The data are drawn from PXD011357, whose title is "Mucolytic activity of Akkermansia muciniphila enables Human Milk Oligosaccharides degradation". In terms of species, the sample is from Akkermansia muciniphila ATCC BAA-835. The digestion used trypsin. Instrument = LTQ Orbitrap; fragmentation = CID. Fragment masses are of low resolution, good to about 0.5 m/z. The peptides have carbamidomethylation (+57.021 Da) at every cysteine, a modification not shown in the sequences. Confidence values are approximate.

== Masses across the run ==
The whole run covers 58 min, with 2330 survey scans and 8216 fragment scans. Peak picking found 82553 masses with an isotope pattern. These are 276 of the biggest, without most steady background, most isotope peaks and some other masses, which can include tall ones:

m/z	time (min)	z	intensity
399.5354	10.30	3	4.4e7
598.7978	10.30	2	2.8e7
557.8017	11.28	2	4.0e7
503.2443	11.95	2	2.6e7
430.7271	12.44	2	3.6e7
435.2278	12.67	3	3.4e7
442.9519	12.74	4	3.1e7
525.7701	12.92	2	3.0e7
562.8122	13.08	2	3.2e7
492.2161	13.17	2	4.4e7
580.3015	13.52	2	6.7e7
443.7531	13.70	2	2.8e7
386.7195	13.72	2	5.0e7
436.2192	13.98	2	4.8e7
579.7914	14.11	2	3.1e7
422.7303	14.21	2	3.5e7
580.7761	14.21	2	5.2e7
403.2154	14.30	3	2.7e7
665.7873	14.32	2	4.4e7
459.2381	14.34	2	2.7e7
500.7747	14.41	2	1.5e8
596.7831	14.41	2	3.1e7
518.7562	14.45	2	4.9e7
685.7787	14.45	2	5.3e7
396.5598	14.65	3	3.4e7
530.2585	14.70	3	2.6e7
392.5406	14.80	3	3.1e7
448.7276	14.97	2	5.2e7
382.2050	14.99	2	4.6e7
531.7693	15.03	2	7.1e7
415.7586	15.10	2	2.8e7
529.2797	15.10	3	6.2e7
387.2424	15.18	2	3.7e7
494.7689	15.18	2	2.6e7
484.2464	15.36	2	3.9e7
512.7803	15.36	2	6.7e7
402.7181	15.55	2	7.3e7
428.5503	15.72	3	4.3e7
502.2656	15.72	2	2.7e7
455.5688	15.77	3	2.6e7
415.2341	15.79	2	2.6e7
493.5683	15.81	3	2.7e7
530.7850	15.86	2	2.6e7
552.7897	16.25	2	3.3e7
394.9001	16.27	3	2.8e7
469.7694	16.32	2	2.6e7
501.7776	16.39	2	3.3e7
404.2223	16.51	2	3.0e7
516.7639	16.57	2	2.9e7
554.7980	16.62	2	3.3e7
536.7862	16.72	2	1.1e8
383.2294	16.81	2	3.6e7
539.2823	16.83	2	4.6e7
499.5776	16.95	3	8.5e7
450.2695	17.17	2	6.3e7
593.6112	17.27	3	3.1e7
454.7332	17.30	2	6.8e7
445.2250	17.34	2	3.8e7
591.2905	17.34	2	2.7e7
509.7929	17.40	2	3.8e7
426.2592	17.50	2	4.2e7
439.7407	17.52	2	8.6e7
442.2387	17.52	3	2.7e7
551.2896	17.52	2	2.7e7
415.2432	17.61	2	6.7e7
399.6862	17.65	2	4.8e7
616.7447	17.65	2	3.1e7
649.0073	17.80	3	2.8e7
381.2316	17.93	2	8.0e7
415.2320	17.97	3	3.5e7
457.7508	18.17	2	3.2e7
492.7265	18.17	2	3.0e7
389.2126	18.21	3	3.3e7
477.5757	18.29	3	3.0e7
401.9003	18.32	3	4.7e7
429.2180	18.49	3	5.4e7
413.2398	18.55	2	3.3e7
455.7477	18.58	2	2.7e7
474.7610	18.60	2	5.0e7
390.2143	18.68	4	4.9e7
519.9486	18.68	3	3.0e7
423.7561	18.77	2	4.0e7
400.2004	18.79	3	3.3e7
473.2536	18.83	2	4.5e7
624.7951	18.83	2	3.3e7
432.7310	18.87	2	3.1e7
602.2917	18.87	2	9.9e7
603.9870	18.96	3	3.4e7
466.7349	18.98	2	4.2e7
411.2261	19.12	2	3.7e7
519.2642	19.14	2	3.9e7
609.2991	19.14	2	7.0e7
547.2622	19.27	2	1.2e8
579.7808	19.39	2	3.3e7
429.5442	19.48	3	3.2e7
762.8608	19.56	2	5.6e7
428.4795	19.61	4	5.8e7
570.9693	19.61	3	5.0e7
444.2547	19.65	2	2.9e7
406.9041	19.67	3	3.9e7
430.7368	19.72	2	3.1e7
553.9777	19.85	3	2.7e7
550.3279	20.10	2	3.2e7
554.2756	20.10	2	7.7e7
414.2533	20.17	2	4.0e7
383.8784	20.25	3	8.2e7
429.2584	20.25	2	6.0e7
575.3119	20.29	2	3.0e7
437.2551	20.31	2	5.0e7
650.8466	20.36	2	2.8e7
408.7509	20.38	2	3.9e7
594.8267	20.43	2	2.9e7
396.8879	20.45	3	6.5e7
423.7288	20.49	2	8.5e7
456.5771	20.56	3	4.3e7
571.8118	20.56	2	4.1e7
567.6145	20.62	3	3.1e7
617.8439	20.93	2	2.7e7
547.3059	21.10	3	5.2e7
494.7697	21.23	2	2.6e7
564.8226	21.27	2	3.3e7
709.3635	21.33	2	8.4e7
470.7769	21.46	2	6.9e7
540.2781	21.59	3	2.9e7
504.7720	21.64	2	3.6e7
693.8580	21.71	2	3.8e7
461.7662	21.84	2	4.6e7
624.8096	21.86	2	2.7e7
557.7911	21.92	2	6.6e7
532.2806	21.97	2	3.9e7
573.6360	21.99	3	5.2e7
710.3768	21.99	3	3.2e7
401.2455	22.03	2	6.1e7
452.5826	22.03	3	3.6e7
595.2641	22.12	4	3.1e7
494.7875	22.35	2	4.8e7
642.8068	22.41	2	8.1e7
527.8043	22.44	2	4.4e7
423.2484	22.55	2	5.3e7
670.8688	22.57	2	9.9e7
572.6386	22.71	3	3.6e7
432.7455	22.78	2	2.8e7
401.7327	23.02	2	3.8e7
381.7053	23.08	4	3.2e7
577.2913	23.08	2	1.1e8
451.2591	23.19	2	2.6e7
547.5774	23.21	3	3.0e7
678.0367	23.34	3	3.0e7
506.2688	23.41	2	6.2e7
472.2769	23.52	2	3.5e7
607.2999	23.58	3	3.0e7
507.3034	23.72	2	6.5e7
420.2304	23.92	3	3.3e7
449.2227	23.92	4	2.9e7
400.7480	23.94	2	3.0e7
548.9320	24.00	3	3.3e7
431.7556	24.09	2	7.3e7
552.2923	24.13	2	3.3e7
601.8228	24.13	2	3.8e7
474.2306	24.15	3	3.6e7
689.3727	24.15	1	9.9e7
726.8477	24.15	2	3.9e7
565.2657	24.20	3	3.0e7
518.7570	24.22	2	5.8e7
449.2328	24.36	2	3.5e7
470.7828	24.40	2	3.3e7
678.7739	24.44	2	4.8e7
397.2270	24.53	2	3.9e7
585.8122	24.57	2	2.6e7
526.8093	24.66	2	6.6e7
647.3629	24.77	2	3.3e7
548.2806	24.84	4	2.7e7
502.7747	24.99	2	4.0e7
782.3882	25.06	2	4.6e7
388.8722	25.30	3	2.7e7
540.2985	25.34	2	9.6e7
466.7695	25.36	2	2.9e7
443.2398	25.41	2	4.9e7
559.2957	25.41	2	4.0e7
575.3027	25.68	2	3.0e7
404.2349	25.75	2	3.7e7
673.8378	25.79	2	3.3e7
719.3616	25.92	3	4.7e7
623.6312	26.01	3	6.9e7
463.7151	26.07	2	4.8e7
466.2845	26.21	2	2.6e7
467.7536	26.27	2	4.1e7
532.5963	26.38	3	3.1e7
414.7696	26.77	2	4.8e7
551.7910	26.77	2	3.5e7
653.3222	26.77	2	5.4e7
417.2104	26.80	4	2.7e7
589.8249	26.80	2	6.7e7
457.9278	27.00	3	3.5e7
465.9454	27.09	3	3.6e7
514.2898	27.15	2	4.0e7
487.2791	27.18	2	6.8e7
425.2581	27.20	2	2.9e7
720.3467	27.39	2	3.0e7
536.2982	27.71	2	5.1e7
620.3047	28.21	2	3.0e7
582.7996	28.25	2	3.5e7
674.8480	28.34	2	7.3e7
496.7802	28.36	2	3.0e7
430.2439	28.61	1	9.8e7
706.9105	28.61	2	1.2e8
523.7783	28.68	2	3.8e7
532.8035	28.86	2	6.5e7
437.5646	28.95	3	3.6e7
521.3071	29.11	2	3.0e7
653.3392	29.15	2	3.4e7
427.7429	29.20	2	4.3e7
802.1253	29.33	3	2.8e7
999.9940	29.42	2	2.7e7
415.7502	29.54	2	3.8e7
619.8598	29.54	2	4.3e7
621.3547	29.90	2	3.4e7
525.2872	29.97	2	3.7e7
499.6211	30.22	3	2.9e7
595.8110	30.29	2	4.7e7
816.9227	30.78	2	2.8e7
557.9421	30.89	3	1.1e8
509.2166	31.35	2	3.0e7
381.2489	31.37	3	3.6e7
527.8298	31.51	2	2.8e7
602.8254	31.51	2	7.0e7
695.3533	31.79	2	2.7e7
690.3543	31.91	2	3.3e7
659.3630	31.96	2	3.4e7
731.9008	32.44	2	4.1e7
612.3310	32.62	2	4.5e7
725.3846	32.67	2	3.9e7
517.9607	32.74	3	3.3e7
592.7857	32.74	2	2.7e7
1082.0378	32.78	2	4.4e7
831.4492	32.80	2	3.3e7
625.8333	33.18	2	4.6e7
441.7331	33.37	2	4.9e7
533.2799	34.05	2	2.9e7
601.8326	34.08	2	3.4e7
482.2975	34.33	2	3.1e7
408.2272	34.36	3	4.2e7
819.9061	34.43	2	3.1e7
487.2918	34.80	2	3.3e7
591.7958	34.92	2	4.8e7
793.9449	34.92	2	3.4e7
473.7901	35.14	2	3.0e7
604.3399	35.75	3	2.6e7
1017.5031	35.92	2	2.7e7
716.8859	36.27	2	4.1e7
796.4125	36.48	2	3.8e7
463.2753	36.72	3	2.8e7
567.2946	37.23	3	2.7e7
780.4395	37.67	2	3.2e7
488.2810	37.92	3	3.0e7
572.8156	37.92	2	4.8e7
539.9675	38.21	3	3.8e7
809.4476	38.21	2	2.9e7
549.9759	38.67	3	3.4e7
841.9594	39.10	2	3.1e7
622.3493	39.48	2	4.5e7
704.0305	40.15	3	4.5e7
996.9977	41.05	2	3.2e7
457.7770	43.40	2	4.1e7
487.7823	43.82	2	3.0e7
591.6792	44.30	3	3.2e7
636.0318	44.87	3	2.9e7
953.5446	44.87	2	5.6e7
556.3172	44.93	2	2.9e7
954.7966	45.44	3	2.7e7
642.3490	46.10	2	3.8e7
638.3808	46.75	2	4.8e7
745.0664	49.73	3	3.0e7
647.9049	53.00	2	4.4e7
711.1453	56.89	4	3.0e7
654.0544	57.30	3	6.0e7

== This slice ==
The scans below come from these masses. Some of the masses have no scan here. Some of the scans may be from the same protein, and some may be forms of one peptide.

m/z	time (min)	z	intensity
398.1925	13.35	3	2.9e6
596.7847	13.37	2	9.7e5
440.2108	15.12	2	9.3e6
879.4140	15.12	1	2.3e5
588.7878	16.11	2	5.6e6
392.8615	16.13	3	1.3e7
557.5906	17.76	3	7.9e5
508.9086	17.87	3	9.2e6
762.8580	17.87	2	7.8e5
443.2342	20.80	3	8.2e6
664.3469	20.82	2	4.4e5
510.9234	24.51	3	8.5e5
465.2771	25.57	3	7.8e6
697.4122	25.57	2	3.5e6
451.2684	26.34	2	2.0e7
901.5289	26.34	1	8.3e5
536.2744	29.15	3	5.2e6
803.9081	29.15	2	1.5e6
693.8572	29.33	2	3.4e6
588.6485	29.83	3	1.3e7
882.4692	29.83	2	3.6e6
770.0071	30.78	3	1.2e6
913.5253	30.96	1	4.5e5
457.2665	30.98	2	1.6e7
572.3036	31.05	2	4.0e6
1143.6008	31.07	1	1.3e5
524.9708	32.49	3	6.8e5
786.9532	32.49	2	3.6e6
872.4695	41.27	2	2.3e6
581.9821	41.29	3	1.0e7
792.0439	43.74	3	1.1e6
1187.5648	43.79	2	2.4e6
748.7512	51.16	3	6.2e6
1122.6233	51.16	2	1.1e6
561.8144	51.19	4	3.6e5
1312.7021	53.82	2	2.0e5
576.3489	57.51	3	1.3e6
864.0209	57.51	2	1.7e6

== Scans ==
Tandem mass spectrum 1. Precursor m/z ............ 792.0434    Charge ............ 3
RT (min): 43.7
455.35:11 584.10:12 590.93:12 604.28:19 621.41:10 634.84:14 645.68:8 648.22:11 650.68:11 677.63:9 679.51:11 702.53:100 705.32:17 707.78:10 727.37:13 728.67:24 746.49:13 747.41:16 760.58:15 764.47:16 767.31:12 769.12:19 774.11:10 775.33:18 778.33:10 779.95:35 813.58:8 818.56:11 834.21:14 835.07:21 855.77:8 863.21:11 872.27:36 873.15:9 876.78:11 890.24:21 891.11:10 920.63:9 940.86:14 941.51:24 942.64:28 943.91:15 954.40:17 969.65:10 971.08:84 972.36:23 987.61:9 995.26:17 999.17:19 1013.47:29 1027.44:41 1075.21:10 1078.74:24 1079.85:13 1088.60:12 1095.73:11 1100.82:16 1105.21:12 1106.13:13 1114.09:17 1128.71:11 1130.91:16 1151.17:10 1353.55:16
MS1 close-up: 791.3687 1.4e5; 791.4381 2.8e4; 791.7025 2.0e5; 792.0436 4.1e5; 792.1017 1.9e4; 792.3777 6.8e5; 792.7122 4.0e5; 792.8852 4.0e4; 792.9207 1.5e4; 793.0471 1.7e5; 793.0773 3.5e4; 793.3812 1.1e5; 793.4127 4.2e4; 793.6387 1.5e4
Peak labels: {"648.22": "y6", "747.41": "y7 +V", "604.28": "y11 2+", "702.53": "y13 2+ +PV", "940.86": "y17 2+", "872.27": "b7", "971.08": "b8 +V", "634.84": "b11 2+ +PVT", "873.15": "b7 iso1"}
Matches:
#1 NSYETNYVPVTDEDVMSVLAK	0.90
Protein: ATPase AAA-2 domain protein (Amuc_0059, B2ULB6)

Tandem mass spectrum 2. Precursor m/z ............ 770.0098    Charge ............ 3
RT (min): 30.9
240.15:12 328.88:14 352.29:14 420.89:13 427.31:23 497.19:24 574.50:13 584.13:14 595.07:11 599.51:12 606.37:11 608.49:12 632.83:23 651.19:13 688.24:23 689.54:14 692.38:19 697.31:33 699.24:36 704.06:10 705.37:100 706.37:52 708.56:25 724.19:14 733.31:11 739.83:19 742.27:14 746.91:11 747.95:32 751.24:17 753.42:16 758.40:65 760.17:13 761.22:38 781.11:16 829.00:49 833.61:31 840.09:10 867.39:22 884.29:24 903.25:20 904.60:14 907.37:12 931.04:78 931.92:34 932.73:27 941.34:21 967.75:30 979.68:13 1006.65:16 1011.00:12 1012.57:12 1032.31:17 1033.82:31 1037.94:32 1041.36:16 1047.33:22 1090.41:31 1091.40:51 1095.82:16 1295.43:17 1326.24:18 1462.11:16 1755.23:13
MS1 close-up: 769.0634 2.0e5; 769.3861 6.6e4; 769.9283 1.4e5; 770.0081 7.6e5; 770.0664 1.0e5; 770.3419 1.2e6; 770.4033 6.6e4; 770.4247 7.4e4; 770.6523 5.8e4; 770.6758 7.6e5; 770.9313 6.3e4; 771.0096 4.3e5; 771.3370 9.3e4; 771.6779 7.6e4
Peak labels: {"606.37": "y5", "420.89": "y7 2+ +YA", "699.24": "y13 2+", "829.00": "y16 2+ +GAM", "931.04": "y18 2+ +GF", "1047.33": "y20 2+ +TM", "1090.41": "y21 2+ +S", "1037.94": "y20-H2O 2+", "632.83": "b13-H2O 2+", "692.38": "b7-NH3 or y20-H2O 3+"}
Matches:
#1 QSTMGFGAMAADNADYAAMKEK	0.90
Protein: ATPase AAA-2 domain protein (Amuc_0059, B2ULB6)

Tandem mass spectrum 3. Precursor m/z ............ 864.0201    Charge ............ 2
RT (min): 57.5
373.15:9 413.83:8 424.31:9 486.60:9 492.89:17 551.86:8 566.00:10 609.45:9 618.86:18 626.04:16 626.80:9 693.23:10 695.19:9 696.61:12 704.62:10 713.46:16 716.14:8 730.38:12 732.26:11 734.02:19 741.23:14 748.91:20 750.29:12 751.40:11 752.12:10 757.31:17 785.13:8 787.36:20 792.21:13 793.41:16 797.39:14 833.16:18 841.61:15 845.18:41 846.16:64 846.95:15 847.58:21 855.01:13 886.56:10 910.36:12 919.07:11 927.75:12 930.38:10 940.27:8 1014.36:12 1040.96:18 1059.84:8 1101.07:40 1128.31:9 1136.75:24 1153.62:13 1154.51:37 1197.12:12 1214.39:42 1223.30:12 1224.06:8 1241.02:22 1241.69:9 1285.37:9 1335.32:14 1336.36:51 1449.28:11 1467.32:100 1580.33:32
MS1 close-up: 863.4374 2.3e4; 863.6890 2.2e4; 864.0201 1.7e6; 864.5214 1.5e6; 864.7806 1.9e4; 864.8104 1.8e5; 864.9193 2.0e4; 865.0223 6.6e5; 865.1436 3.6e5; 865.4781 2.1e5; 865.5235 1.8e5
Peak labels: {"373.15": "y3 +IIK", "757.31": "y7", "886.56": "y8 +E", "1014.36": "y9 +Q", "1214.39": "y11 +LS", "750.29": "y14 2+ +TLA", "626.04": "b6", "713.46": "b7 +S", "1154.51": "b11", "1241.69": "b12 +S", "695.19": "b7-H2O", "413.83": "a4", "855.01": "p-H2O 2+"}
Matches:
#1 NITLALSQEALSLIIK	0.99
Protein: ATPase AAA-2 domain protein (Amuc_0059, B2ULB6)

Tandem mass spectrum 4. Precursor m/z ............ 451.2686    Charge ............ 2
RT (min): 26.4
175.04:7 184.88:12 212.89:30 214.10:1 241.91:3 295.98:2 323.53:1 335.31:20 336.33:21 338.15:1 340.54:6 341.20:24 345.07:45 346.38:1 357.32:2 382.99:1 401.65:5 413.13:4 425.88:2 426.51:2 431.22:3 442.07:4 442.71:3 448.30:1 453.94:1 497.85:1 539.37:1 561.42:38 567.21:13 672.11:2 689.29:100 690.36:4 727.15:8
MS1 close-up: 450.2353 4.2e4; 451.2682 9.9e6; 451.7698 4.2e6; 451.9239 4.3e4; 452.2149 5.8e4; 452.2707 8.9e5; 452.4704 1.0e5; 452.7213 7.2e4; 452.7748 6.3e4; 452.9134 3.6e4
Peak labels: {"175.04": "y1 +R", "335.31": "y2 +C", "561.42": "y4 +IL", "689.29": "y5 +Q", "345.07": "y5 2+", "401.65": "y6 2+ +I", "212.89": "b2 +VI", "341.20": "b3 +Q", "567.21": "b5 +IL", "727.15": "b6 +C", "431.22": "y3-NH3", "184.88": "a2", "442.07": "p-H2O 2+", "690.36": "y5 iso1"}
Matches:
#1 VIQILCR	0.99
Protein: ATPase AAA-2 domain protein (Amuc_0059, B2ULB6)

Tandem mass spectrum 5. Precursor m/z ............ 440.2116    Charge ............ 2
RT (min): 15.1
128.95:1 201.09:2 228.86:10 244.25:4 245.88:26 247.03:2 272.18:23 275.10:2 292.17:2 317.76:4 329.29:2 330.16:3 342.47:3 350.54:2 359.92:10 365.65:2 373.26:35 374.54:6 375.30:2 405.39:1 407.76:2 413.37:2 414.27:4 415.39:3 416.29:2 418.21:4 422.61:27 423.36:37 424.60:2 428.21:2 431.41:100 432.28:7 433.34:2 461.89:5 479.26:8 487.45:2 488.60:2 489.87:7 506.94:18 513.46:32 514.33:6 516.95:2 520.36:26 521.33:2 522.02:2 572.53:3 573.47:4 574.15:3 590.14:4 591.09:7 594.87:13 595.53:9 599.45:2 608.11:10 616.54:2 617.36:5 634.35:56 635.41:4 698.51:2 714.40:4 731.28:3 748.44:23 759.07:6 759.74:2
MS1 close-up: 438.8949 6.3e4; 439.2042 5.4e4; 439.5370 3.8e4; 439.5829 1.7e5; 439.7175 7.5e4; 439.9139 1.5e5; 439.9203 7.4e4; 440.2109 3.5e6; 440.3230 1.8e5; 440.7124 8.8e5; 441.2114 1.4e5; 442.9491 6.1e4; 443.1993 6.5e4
Peak labels: {"272.18": "y2 +PR", "373.26": "y3 +T", "520.36": "y4 +F", "634.35": "y5 +N", "748.44": "y6 +N", "245.88": "b2 +MN", "359.92": "b3 +N", "608.11": "b5 +FT", "617.36": "y5-NH3", "731.28": "y6-NH3", "228.86": "b2-NH3", "590.14": "b5-H2O", "479.26": "a4", "431.41": "p-H2O 2+", "521.33": "y4 iso1", "635.41": "y5 iso1"}
Matches:
#1 MNNFTPR	0.99
Protein: ATPase AAA-2 domain protein (Amuc_0059, B2ULB6)

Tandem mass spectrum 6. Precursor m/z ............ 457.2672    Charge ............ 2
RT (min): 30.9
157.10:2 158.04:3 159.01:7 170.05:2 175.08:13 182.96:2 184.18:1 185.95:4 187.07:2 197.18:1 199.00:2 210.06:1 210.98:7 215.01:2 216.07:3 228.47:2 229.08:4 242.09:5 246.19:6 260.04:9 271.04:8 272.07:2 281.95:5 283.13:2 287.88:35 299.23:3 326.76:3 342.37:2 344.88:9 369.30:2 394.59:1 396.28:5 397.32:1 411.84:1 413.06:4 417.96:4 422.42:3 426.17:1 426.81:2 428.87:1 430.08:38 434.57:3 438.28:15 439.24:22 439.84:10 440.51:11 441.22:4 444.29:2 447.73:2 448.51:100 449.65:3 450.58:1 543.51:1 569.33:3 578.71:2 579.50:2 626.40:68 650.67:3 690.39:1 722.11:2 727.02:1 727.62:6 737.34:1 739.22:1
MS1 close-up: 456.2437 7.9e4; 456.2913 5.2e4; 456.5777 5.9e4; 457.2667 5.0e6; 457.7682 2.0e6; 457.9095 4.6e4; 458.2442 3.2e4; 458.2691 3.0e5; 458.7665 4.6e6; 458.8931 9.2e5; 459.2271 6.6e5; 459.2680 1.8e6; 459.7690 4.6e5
Peak labels: {"175.08": "y1 +R", "246.19": "y2 +A", "569.33": "y5 +IPL", "626.40": "y6 +G", "287.88": "b2 +WT", "344.88": "b3 +G", "158.04": "y1-NH3", "438.28": "y4-H2O", "439.24": "y4-NH3", "260.04": "a2", "448.51": "p-H2O 2+"}
Matches:
#1 WTGIPLAR	0.99
Protein: ATPase AAA-2 domain protein (Amuc_0059, B2ULB6)

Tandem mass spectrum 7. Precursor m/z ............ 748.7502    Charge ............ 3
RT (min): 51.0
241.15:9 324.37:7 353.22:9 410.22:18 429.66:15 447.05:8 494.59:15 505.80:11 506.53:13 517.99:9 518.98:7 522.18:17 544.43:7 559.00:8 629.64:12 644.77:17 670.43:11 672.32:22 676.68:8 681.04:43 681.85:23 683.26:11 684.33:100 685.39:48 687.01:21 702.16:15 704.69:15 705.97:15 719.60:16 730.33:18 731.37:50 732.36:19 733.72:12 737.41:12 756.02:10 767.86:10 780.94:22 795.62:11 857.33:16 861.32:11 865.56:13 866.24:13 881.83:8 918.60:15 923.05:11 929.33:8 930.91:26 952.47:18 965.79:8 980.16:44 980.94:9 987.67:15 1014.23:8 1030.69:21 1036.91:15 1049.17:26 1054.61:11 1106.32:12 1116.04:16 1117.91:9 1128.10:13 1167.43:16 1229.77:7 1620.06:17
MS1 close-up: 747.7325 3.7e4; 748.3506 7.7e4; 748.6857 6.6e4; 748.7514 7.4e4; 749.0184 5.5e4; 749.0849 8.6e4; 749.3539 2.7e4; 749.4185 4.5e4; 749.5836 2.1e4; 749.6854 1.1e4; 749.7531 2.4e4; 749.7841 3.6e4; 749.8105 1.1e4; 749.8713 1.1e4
Peak labels: {"681.04": "y12 2+", "780.94": "y14 2+ +AQ", "559.00": "y15 3+ +L", "866.24": "y16 2+ +G", "930.91": "y17 2+ +E", "980.16": "y18 2+ +V", "1036.91": "y19 2+ +I", "684.33": "b7", "737.41": "b8-H2O", "865.56": "b9-H2O", "685.39": "b7 iso1"}
Matches:
#1 TAIVEGLAQEIAQGHVPELLR	0.90
Protein: ATPase AAA-2 domain protein (Amuc_0059, B2ULB6)

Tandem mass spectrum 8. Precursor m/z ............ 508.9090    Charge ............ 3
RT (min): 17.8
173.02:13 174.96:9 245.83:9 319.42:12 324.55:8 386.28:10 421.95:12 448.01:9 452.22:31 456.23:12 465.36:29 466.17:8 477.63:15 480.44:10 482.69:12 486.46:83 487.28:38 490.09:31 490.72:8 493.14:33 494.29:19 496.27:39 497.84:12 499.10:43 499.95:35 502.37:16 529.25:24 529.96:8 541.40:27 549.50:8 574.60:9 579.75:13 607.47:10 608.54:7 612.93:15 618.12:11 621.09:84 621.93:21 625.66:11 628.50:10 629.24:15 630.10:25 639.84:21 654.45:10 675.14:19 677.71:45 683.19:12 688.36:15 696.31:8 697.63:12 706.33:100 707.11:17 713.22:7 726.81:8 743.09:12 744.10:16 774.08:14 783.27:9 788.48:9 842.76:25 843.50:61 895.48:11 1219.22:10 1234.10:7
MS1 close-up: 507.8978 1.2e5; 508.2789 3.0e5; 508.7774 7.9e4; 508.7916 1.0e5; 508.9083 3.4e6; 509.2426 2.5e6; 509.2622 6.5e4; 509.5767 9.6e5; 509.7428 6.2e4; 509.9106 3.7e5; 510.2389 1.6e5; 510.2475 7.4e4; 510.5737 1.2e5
Peak labels: {"174.96": "y1 +R", "630.10": "y5", "490.09": "y8 2+ +QYG", "677.71": "y11 2+ +YDP", "452.22": "y11 3+", "706.33": "y12 2+ +G", "675.14": "b6", "895.48": "b8 +YG", "386.28": "y3-NH3", "529.25": "b5-H2O"}
Matches:
#1 NGYDPQYGARPMR	0.85
Protein: ATPase AAA-2 domain protein (Amuc_0059, B2ULB6)

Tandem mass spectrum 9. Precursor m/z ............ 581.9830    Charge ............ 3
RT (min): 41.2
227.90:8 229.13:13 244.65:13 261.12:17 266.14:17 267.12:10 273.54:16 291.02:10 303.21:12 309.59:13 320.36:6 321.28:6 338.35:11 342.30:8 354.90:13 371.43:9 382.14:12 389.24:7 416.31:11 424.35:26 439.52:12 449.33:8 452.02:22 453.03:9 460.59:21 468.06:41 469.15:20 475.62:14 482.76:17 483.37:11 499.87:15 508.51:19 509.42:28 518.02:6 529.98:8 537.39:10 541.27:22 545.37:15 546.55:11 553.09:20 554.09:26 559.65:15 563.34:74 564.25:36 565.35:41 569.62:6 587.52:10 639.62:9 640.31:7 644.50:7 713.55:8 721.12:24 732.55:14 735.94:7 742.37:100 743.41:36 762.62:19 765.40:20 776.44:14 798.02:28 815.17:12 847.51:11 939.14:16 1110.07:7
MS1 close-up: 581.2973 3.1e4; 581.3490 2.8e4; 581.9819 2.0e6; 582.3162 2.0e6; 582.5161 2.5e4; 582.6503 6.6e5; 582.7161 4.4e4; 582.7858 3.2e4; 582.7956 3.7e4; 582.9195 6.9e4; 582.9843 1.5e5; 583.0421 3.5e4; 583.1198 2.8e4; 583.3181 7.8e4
Peak labels: {"303.21": "y3 +GAR", "742.37": "y14 2+", "261.12": "b2 +FL", "229.13": "y2-NH3", "776.44": "b15-H2O 2+", "644.50": "a6", "563.34": "y11-H2O 2+ or b10 2+"}
Matches:
#1 FLPDKAIDILDEAGAR	0.60
Protein: ATPase AAA-2 domain protein (Amuc_0059, B2ULB6), if the peptide is right

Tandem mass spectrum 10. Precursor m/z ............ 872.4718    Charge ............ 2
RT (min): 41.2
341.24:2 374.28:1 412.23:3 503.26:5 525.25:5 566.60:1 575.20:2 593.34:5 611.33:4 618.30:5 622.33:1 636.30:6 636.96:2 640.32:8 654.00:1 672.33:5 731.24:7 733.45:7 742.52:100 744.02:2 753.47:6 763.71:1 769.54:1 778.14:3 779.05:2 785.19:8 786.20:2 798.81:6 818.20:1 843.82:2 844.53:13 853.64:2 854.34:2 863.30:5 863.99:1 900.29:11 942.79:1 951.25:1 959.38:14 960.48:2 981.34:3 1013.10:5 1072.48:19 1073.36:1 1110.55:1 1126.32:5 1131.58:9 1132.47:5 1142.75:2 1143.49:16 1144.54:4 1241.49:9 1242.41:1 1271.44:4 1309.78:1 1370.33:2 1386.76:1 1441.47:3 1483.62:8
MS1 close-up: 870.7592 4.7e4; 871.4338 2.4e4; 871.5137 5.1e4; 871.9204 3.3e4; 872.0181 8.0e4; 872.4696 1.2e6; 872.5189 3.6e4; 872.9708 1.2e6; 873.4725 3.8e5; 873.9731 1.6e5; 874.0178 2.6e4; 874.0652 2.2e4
Peak labels: {"503.26": "y5", "618.30": "y6 +D", "731.24": "y7 +L", "844.53": "y8 +I", "959.38": "y9 +D", "1072.48": "y10 +I", "1143.49": "y11 +A", "1271.44": "y12 +K", "636.30": "y12 2+", "1483.62": "y14 +PD", "742.52": "y14 2+", "798.81": "y15 2+ +L", "672.33": "b6", "900.29": "b8 +ID", "1241.49": "b11 +ILD", "1441.47": "b13 +EA", "863.30": "p-H2O 2+", "960.48": "y9 iso1", "1073.36": "y10 iso1", "1144.54": "y11 iso1", "1242.41": "b11 iso1"}
Matches:
#1 FLPDKAIDILDEAGAR	0.99
Protein: ATPase AAA-2 domain protein (Amuc_0059, B2ULB6)

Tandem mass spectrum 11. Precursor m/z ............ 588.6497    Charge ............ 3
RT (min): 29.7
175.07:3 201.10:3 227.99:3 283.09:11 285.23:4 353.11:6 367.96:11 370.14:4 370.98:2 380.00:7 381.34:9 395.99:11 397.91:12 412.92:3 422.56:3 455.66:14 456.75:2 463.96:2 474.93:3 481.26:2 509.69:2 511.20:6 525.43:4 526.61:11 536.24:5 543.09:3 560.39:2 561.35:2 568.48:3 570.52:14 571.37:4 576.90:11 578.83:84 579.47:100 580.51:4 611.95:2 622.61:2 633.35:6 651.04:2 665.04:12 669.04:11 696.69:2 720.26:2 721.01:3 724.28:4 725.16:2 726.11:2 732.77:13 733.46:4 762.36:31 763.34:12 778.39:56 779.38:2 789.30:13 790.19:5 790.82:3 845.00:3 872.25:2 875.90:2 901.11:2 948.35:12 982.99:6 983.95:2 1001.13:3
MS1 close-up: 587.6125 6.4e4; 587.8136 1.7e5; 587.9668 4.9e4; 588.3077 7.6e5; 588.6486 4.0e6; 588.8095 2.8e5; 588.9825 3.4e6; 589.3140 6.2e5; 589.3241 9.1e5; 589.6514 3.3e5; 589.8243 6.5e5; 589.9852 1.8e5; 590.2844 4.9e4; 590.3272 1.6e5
Peak labels: {"576.90": "y10 2+", "633.35": "y11 2+ +I", "669.04": "y12 2+ +A", "732.77": "y13 2+ +Q", "789.30": "y14 2+ +L", "526.61": "y14 3+", "285.23": "y2-H2O", "481.26": "b5-H2O"}
Matches:
#1 GELQAIGATTLNEYRK	0.90
Protein: ATPase AAA-2 domain protein (Amuc_0059, B2ULB6)

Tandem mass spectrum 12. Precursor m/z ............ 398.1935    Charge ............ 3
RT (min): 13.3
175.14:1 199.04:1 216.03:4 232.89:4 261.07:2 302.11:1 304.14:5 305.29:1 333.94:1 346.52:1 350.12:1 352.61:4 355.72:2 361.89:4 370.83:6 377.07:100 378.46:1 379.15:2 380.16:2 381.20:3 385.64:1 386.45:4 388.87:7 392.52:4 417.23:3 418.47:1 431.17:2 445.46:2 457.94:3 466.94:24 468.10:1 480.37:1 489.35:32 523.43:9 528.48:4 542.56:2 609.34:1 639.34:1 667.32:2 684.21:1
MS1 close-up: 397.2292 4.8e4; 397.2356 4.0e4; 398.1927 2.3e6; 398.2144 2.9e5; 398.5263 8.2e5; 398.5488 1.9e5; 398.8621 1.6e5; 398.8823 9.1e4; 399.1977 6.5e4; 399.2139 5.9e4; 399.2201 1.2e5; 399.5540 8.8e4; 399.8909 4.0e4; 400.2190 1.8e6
Peak labels: {"304.14": "y2 +ER", "417.23": "y3 +L", "466.94": "y7 2+", "523.43": "y8 2+ +L", "388.87": "b6 2+", "445.46": "b7 2+ +L"}
Matches:
#1 M[+15.9949]LERDDLER	0.98
Protein: ATPase AAA-2 domain protein (Amuc_0059, B2ULB6)

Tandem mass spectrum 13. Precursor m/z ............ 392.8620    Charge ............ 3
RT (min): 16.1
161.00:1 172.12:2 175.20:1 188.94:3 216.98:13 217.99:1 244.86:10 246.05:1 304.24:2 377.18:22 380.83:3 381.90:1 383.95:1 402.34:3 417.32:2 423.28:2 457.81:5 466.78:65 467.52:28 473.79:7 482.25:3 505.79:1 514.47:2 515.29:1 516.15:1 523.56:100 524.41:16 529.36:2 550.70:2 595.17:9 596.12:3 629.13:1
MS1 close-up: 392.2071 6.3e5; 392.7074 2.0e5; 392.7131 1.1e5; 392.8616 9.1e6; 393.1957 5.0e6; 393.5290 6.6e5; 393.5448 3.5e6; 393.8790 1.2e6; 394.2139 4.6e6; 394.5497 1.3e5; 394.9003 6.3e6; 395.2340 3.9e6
Against scan 12, the neutral mass is about 15.99 Da lighter. The peaks in common include that scan's y3, y7 2+ and y8 2+. Shifted by that mass, divided by the ion's charge: that scan's b6 2+ to 380.83.
Peak labels: {"417.32": "y3 +LER", "402.34": "y6 2+ +RDD", "466.78": "y7 2+ +E", "523.56": "y8 2+ +L", "380.83": "b6 2+", "457.81": "y7-H2O 2+"}
Matches:
#1 MLERDDLER	0.99
Protein: ATPase AAA-2 domain protein (Amuc_0059, B2ULB6)

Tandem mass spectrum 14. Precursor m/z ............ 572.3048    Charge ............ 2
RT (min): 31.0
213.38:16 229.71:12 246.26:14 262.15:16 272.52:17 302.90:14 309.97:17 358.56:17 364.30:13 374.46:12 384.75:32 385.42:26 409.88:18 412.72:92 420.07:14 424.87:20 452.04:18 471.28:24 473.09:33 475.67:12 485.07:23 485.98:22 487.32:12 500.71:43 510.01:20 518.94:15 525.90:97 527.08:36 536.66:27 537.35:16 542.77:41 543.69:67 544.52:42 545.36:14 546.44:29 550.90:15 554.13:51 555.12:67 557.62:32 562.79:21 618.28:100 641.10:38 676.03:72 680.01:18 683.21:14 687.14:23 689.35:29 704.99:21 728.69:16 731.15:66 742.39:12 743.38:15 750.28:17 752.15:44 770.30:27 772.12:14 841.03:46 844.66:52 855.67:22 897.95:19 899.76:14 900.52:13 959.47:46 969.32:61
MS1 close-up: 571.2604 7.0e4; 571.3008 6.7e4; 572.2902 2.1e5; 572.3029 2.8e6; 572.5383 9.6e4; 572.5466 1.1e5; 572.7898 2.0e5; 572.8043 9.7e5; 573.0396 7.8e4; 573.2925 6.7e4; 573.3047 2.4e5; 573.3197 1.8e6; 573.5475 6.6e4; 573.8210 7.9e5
Relative to scan 10, the neutral mass is about 600.33 Da lighter. The peaks in common include that scan's y6, y7 and y9. Moved by the same mass: scan 10's b11 to 641.10 (b6 here).
Peak labels: {"302.90": "y3 +GAR", "618.28": "y6 +DEA", "731.15": "y7 +L", "959.47": "y9 +DI", "536.66": "y10 2+ +I", "641.10": "b6", "770.30": "b7 +E", "969.32": "b10 +AGA", "485.07": "y5-H2O"}
Matches:
#1 AIDILDEAGAR	0.99
Protein: ATPase AAA-2 domain protein (Amuc_0059, B2ULB6)

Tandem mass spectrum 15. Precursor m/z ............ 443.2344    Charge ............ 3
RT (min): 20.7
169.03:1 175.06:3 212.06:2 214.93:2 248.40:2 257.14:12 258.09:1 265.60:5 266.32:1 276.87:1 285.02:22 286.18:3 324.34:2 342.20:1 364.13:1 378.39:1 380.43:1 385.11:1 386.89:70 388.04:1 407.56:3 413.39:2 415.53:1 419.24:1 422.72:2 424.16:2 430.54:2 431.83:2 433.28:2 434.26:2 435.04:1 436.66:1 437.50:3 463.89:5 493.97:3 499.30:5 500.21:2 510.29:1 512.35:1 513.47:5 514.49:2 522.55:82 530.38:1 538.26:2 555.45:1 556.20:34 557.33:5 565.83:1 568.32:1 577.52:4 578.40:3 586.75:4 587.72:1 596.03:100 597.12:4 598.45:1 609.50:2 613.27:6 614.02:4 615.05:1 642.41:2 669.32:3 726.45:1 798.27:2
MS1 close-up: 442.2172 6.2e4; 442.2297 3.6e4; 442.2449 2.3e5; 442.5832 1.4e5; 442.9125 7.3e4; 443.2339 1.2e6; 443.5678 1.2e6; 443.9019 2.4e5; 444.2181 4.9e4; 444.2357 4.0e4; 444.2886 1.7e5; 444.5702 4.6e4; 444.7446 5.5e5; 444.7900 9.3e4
Peak labels: {"175.06": "y1 +R", "386.89": "y6 2+", "493.97": "y8 2+ +VD", "522.55": "y9 2+ +G", "596.03": "y10 2+ +F", "285.02": "b2 +HF", "556.20": "b5 +GVD", "669.32": "b6 +L", "798.27": "b7 +E", "463.89": "b8 2+ +Q", "499.30": "b9 2+ +A", "577.52": "b10 2+ +R", "257.14": "a2", "557.33": "b5 iso1"}
Matches:
#1 HFGVDLEQARR	0.99
Protein: ATPase AAA-2 domain protein (Amuc_0059, B2ULB6)

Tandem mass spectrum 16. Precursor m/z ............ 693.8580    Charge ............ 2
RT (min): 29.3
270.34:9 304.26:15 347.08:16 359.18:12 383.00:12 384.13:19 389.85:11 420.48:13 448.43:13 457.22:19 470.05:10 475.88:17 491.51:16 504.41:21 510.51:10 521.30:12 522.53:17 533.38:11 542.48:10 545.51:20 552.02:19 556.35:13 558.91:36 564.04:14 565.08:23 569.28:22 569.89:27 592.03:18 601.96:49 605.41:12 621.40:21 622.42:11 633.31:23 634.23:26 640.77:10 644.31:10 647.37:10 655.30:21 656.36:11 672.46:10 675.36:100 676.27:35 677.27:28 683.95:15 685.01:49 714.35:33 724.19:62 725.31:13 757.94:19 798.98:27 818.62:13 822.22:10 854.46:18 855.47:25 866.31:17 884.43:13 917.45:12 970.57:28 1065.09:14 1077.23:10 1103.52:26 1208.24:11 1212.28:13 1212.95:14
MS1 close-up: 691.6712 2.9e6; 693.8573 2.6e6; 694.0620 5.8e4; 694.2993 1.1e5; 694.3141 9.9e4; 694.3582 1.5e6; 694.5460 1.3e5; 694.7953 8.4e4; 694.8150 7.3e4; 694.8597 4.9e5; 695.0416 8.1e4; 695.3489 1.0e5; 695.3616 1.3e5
Peak labels: {"304.26": "y2 +ER", "504.41": "y4 +SL", "714.35": "y6 +PI", "1103.52": "y9 +DCN", "601.96": "y10 2+ +V", "558.91": "b5", "970.57": "b9", "655.30": "b6-H2O", "685.01": "p-H2O 2+", "656.36": "b6-H2O iso1"}
Matches:
#1 AIVDCNPISLER	0.99
Protein: ROK family protein (Amuc_0097, B2ULP8)

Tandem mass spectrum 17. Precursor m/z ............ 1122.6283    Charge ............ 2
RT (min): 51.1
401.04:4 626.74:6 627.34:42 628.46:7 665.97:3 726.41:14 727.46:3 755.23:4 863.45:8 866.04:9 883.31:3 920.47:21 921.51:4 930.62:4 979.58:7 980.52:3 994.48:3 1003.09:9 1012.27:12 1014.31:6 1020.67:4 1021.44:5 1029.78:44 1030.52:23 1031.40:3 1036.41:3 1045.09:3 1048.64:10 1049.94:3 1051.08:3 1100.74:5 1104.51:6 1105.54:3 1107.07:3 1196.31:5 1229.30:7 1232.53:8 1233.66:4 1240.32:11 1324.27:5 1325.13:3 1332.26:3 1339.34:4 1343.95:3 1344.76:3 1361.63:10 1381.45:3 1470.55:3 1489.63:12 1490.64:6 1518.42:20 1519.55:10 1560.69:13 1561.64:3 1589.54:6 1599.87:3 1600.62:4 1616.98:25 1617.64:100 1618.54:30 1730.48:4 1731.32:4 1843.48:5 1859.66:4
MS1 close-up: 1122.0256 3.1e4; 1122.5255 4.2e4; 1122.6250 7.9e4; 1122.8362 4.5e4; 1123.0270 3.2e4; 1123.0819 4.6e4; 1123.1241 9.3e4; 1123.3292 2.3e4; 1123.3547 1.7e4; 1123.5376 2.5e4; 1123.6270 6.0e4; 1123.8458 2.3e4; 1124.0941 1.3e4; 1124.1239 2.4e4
Peak labels: {"401.04": "y3 +LLR", "627.34": "y5 +PE", "726.41": "y6 +V", "863.45": "y7 +H", "920.47": "y8 +G", "1048.64": "y9 +Q", "1232.53": "y11 +IA", "1361.63": "y12 +E", "1489.63": "y13 +Q", "1560.69": "y14 +A", "866.04": "y16 2+ +GL", "930.62": "y17 2+ +E", "1036.41": "y19 2+ +IV", "755.23": "b8", "883.31": "b9 +Q", "1012.27": "b10 +E", "1381.45": "b14", "1518.42": "b15 +H", "1617.64": "b16 +V", "1030.52": "y9-H2O", "994.48": "b10-H2O", "1599.87": "b16-H2O", "1600.62": "b16-NH3", "628.46": "y5 iso1", "727.46": "y6 iso1", "921.51": "y8 iso1", "1233.66": "y11 iso1", "1519.55": "b15 iso1", "1561.64": "y14 iso1", "1618.54": "b16 iso1"}
Matches:
#1 TAIVEGLAQEIAQGHVPELLR	0.99
Protein: ATPase AAA-2 domain protein (Amuc_0059, B2ULB6)

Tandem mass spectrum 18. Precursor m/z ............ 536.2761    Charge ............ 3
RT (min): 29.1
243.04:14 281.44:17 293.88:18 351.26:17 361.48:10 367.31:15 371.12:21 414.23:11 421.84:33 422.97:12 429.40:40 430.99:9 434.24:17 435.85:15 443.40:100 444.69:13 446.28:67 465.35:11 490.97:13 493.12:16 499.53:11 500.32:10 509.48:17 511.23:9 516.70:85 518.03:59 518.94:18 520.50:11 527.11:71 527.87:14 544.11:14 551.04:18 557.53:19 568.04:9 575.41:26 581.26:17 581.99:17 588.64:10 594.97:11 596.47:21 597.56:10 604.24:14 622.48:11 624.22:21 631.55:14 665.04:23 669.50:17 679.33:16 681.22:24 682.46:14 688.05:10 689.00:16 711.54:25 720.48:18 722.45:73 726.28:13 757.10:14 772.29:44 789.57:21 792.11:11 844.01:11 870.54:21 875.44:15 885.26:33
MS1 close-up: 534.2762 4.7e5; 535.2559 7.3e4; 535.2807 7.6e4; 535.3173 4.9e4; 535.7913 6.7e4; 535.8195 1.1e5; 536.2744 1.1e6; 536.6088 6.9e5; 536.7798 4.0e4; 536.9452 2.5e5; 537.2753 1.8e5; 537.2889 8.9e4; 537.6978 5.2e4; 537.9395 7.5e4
Peak labels: {"446.28": "y4", "575.41": "y5 +E", "722.45": "y6 +F", "414.23": "b4", "772.29": "b7 +ETQ", "443.40": "b8 2+ +L", "516.70": "b9 2+ +F", "581.26": "b10 2+ +E"}
Matches:
#1 DKAVETQLFEEAAR	0.99
Protein: ATPase AAA-2 domain protein (Amuc_0059, B2ULB6)

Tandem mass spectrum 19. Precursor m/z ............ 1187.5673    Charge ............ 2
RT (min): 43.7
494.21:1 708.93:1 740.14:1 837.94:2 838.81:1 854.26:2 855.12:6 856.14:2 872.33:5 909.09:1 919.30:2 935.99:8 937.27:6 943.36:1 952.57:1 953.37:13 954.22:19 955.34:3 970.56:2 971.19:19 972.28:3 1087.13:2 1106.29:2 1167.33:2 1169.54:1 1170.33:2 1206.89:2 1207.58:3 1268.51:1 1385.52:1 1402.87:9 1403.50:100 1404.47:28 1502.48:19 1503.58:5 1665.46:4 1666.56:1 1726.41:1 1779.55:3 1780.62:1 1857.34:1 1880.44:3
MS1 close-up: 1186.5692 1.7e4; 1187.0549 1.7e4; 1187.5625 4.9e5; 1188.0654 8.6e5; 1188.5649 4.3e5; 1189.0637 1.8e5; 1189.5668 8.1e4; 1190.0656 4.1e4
Peak labels: {"1207.58": "y11", "1403.50": "y13 +PV", "1502.48": "y14 +V", "1665.46": "y15 +Y", "1779.55": "y16 +N", "872.33": "b7", "971.19": "b8 +V", "1167.33": "b10 +PV", "854.26": "b7-H2O", "855.12": "b7-NH3", "953.37": "b8-H2O", "954.22": "b8-NH3", "856.14": "b7-NH3 iso1", "955.34": "b8-NH3 iso1", "972.28": "b8 iso1", "1404.47": "y13 iso1", "1503.58": "y14 iso1", "1666.56": "y15 iso1", "1780.62": "y16 iso1"}
Matches:
#1 NSYETNYVPVTDEDVMSVLAK	0.99
Protein: ATPase AAA-2 domain protein (Amuc_0059, B2ULB6)

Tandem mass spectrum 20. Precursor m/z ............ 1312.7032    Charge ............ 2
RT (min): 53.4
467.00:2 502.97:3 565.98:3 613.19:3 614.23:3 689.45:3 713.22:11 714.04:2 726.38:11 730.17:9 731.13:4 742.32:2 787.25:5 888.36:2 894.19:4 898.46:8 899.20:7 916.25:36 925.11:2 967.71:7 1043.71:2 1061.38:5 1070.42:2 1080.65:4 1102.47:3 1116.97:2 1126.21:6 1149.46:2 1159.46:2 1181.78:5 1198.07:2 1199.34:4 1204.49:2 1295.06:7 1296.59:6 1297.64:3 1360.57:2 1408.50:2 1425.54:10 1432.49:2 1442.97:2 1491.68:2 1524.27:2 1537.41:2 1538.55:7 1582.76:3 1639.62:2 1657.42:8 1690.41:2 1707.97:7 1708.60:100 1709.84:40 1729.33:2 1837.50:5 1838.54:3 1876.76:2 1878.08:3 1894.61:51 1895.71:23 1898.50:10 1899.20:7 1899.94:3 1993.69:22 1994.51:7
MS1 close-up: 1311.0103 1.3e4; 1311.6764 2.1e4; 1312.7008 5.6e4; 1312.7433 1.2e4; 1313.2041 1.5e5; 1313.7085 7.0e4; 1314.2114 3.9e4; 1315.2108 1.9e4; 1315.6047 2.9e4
Peak labels: {"726.38": "y7", "1080.65": "y10 +IQI", "1296.59": "y12 +DT", "1425.54": "y13 +E", "1708.60": "y16 +PSV", "1894.61": "y18 +GE", "1061.38": "y20 2+ +QV", "502.97": "b4", "730.17": "b6 +QV", "787.25": "b7 +G", "916.25": "b8 +E", "1199.34": "b11 +PSV", "1657.42": "b15", "1898.50": "b17 +QI", "467.00": "y4-H2O", "1408.50": "y13-NH3", "1876.76": "y18-H2O", "899.20": "b8-NH3", "1639.62": "b15-H2O", "888.36": "a8", "713.22": "b6-NH3 or y13 2+", "1993.69": "y19 or b18-H2O", "731.13": "b6 iso1", "1297.64": "y12 iso1", "1895.71": "y18 iso1"}
Matches:
#1 FQQVQVGEPSVEDTIQILAGIQPK	0.99
Protein: ATPase AAA-2 domain protein (Amuc_0059, B2ULB6)

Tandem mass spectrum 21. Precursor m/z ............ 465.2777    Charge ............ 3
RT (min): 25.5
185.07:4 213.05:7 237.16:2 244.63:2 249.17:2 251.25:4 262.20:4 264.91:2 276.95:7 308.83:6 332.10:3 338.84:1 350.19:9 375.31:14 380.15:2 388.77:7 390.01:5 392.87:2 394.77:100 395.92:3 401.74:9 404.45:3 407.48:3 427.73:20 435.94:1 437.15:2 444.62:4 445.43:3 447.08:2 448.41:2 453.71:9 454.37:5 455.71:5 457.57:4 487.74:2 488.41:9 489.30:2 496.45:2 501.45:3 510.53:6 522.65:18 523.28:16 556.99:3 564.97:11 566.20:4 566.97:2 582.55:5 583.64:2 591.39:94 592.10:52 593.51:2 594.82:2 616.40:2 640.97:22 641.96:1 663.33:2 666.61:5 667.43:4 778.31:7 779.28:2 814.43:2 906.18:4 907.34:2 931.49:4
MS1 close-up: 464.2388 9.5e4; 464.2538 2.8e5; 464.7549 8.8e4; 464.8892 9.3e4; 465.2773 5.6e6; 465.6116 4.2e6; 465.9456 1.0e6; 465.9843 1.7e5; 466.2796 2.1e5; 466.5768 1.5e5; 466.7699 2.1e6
Peak labels: {"262.20": "y2 +SR", "375.31": "y3 +I", "488.41": "y4 +L", "401.74": "y7 2+ +ADK", "931.49": "y8 +E", "522.65": "y9 2+ +L", "591.39": "y10 2+ +H", "394.77": "y10 3+", "640.97": "y11 2+ +V", "427.73": "y11 3+", "213.05": "b2 +IV", "350.19": "b3 +H", "592.10": "b5 +LE", "663.33": "b6 +A", "778.31": "b7 +D", "453.71": "b8 2+ +K", "510.53": "b9 2+ +L", "185.07": "a2", "489.30": "y4 iso1", "779.28": "b7 iso1"}
Matches:
#1 IVHLEADKLISR	0.99
Protein: ATPase AAA-2 domain protein (Amuc_0059, B2ULB6)

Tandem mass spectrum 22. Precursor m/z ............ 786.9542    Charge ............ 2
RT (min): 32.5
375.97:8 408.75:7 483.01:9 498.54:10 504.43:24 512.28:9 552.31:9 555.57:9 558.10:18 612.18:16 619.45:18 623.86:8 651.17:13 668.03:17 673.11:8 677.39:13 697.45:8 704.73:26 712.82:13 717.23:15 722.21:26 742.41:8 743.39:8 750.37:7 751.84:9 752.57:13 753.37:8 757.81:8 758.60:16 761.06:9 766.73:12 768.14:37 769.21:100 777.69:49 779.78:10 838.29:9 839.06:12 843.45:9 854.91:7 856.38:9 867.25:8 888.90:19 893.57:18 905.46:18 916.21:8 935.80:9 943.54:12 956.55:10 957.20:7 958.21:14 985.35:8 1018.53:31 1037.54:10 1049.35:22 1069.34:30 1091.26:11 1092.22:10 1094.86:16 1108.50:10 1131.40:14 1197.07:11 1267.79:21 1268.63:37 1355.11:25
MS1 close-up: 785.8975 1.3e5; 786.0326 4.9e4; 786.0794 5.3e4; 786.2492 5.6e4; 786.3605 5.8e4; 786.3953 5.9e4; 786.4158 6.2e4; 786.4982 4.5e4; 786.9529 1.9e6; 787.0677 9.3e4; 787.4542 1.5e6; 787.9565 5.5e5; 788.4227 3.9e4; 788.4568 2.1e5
Peak labels: {"375.97": "y4", "717.23": "y8", "905.46": "y10 +TS", "1018.53": "y11 +L", "1131.40": "y12 +I", "769.21": "b7", "856.38": "b8 +S", "1069.34": "b10 +NV", "1268.63": "b13 +GAA", "651.17": "b6-NH3", "838.29": "b8-H2O", "1108.50": "b11-H2O", "777.69": "p-H2O 2+"}
Matches:
#1 NTIIILTSNVGAASAK	0.99
Protein: ATPase AAA-2 domain protein (Amuc_0059, B2ULB6)

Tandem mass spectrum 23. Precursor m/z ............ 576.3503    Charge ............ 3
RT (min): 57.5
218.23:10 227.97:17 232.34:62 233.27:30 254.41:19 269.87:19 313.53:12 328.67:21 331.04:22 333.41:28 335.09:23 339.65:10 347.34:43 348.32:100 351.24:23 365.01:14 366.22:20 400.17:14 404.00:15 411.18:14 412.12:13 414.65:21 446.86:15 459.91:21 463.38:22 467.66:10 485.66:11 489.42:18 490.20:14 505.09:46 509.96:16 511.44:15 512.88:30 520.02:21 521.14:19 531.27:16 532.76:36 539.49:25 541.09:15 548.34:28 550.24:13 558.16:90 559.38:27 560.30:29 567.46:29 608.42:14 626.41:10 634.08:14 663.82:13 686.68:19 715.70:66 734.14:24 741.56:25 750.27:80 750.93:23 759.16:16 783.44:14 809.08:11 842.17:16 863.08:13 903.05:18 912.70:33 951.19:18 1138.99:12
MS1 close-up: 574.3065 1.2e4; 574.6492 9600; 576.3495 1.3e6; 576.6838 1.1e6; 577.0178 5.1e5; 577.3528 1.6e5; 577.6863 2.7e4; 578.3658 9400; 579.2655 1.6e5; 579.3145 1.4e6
Peak labels: {"686.68": "y6", "750.27": "y14 2+", "227.97": "b2 +NI", "626.41": "b6"}
Matches:
#1 NITLALSQEALSLIIK	0.90
Protein: ATPase AAA-2 domain protein (Amuc_0059, B2ULB6)

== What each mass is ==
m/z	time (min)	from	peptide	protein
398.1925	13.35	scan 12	M[+15.9949]LERDDLER	ATPase AAA-2 domain protein (B2ULB6)
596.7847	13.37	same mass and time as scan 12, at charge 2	M[+15.9949]LERDDLER	ATPase AAA-2 domain protein (B2ULB6)
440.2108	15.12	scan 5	MNNFTPR	ATPase AAA-2 domain protein (B2ULB6)
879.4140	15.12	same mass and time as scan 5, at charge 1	MNNFTPR	ATPase AAA-2 domain protein (B2ULB6)
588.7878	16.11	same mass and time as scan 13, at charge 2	MLERDDLER	ATPase AAA-2 domain protein (B2ULB6)
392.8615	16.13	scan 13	MLERDDLER	ATPase AAA-2 domain protein (B2ULB6)
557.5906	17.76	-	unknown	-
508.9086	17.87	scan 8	NGYDPQYGARPMR	ATPase AAA-2 domain protein (B2ULB6)
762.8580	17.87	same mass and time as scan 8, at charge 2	NGYDPQYGARPMR	ATPase AAA-2 domain protein (B2ULB6)
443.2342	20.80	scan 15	HFGVDLEQARR	ATPase AAA-2 domain protein (B2ULB6)
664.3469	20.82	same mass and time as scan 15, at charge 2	HFGVDLEQARR	ATPase AAA-2 domain protein (B2ULB6)
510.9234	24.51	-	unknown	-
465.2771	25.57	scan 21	IVHLEADKLISR	ATPase AAA-2 domain protein (B2ULB6)
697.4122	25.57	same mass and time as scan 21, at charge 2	IVHLEADKLISR	ATPase AAA-2 domain protein (B2ULB6)
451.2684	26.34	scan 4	VIQILCR	ATPase AAA-2 domain protein (B2ULB6)
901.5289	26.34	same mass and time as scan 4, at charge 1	VIQILCR	ATPase AAA-2 domain protein (B2ULB6)
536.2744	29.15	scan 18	DKAVETQLFEEAAR	ATPase AAA-2 domain protein (B2ULB6)
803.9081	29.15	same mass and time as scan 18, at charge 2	DKAVETQLFEEAAR	ATPase AAA-2 domain protein (B2ULB6)
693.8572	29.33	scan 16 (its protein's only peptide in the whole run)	AIVDCNPISLER	ROK family protein (B2ULP8) (rests on one peptide)
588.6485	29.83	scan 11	GELQAIGATTLNEYRK	ATPase AAA-2 domain protein (B2ULB6)
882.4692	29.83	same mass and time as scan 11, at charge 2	GELQAIGATTLNEYRK	ATPase AAA-2 domain protein (B2ULB6)
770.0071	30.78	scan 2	QSTMGFGAMAADNADYAAMKEK	ATPase AAA-2 domain protein (B2ULB6)
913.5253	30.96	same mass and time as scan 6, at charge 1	WTGIPLAR	ATPase AAA-2 domain protein (B2ULB6)
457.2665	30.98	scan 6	WTGIPLAR	ATPase AAA-2 domain protein (B2ULB6)
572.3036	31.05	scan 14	AIDILDEAGAR	ATPase AAA-2 domain protein (B2ULB6)
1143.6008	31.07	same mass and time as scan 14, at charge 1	AIDILDEAGAR	ATPase AAA-2 domain protein (B2ULB6)
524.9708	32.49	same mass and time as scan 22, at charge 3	NTIIILTSNVGAASAK	ATPase AAA-2 domain protein (B2ULB6)
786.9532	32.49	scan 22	NTIIILTSNVGAASAK	ATPase AAA-2 domain protein (B2ULB6)
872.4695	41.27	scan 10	FLPDKAIDILDEAGAR	ATPase AAA-2 domain protein (B2ULB6)
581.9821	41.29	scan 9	FLPDKAIDILDEAGAR (uncertain)	ATPase AAA-2 domain protein (B2ULB6), if the peptide is right
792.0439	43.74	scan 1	NSYETNYVPVTDEDVMSVLAK	ATPase AAA-2 domain protein (B2ULB6)
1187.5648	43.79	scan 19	NSYETNYVPVTDEDVMSVLAK	ATPase AAA-2 domain protein (B2ULB6)
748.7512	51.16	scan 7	TAIVEGLAQEIAQGHVPELLR	ATPase AAA-2 domain protein (B2ULB6)
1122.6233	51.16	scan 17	TAIVEGLAQEIAQGHVPELLR	ATPase AAA-2 domain protein (B2ULB6)
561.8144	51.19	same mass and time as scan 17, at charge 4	TAIVEGLAQEIAQGHVPELLR	ATPase AAA-2 domain protein (B2ULB6)
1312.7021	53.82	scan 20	FQQVQVGEPSVEDTIQILAGIQPK	ATPase AAA-2 domain protein (B2ULB6)
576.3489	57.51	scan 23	NITLALSQEALSLIIK	ATPase AAA-2 domain protein (B2ULB6)
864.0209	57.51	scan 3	NITLALSQEALSLIIK	ATPase AAA-2 domain protein (B2ULB6)

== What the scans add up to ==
- Scans 1, 2, 3, 4, 5, 6, 7, 8, 10, 11, 12, 13, 14, 15, 17, 18, 19, 20, 21, 22 and 23: 17 peptides of ATPase AAA-2 domain protein (Amuc_0059, B2ULB6). These scans cover residues 1-7, 126-136, 221-227, 244-264, 336-351, 363-386, 415-430, 457-470, 491-519, 680-695, 697-718, 743-763 and 768-796 of its 860 residues. Scan 9 may belong here too.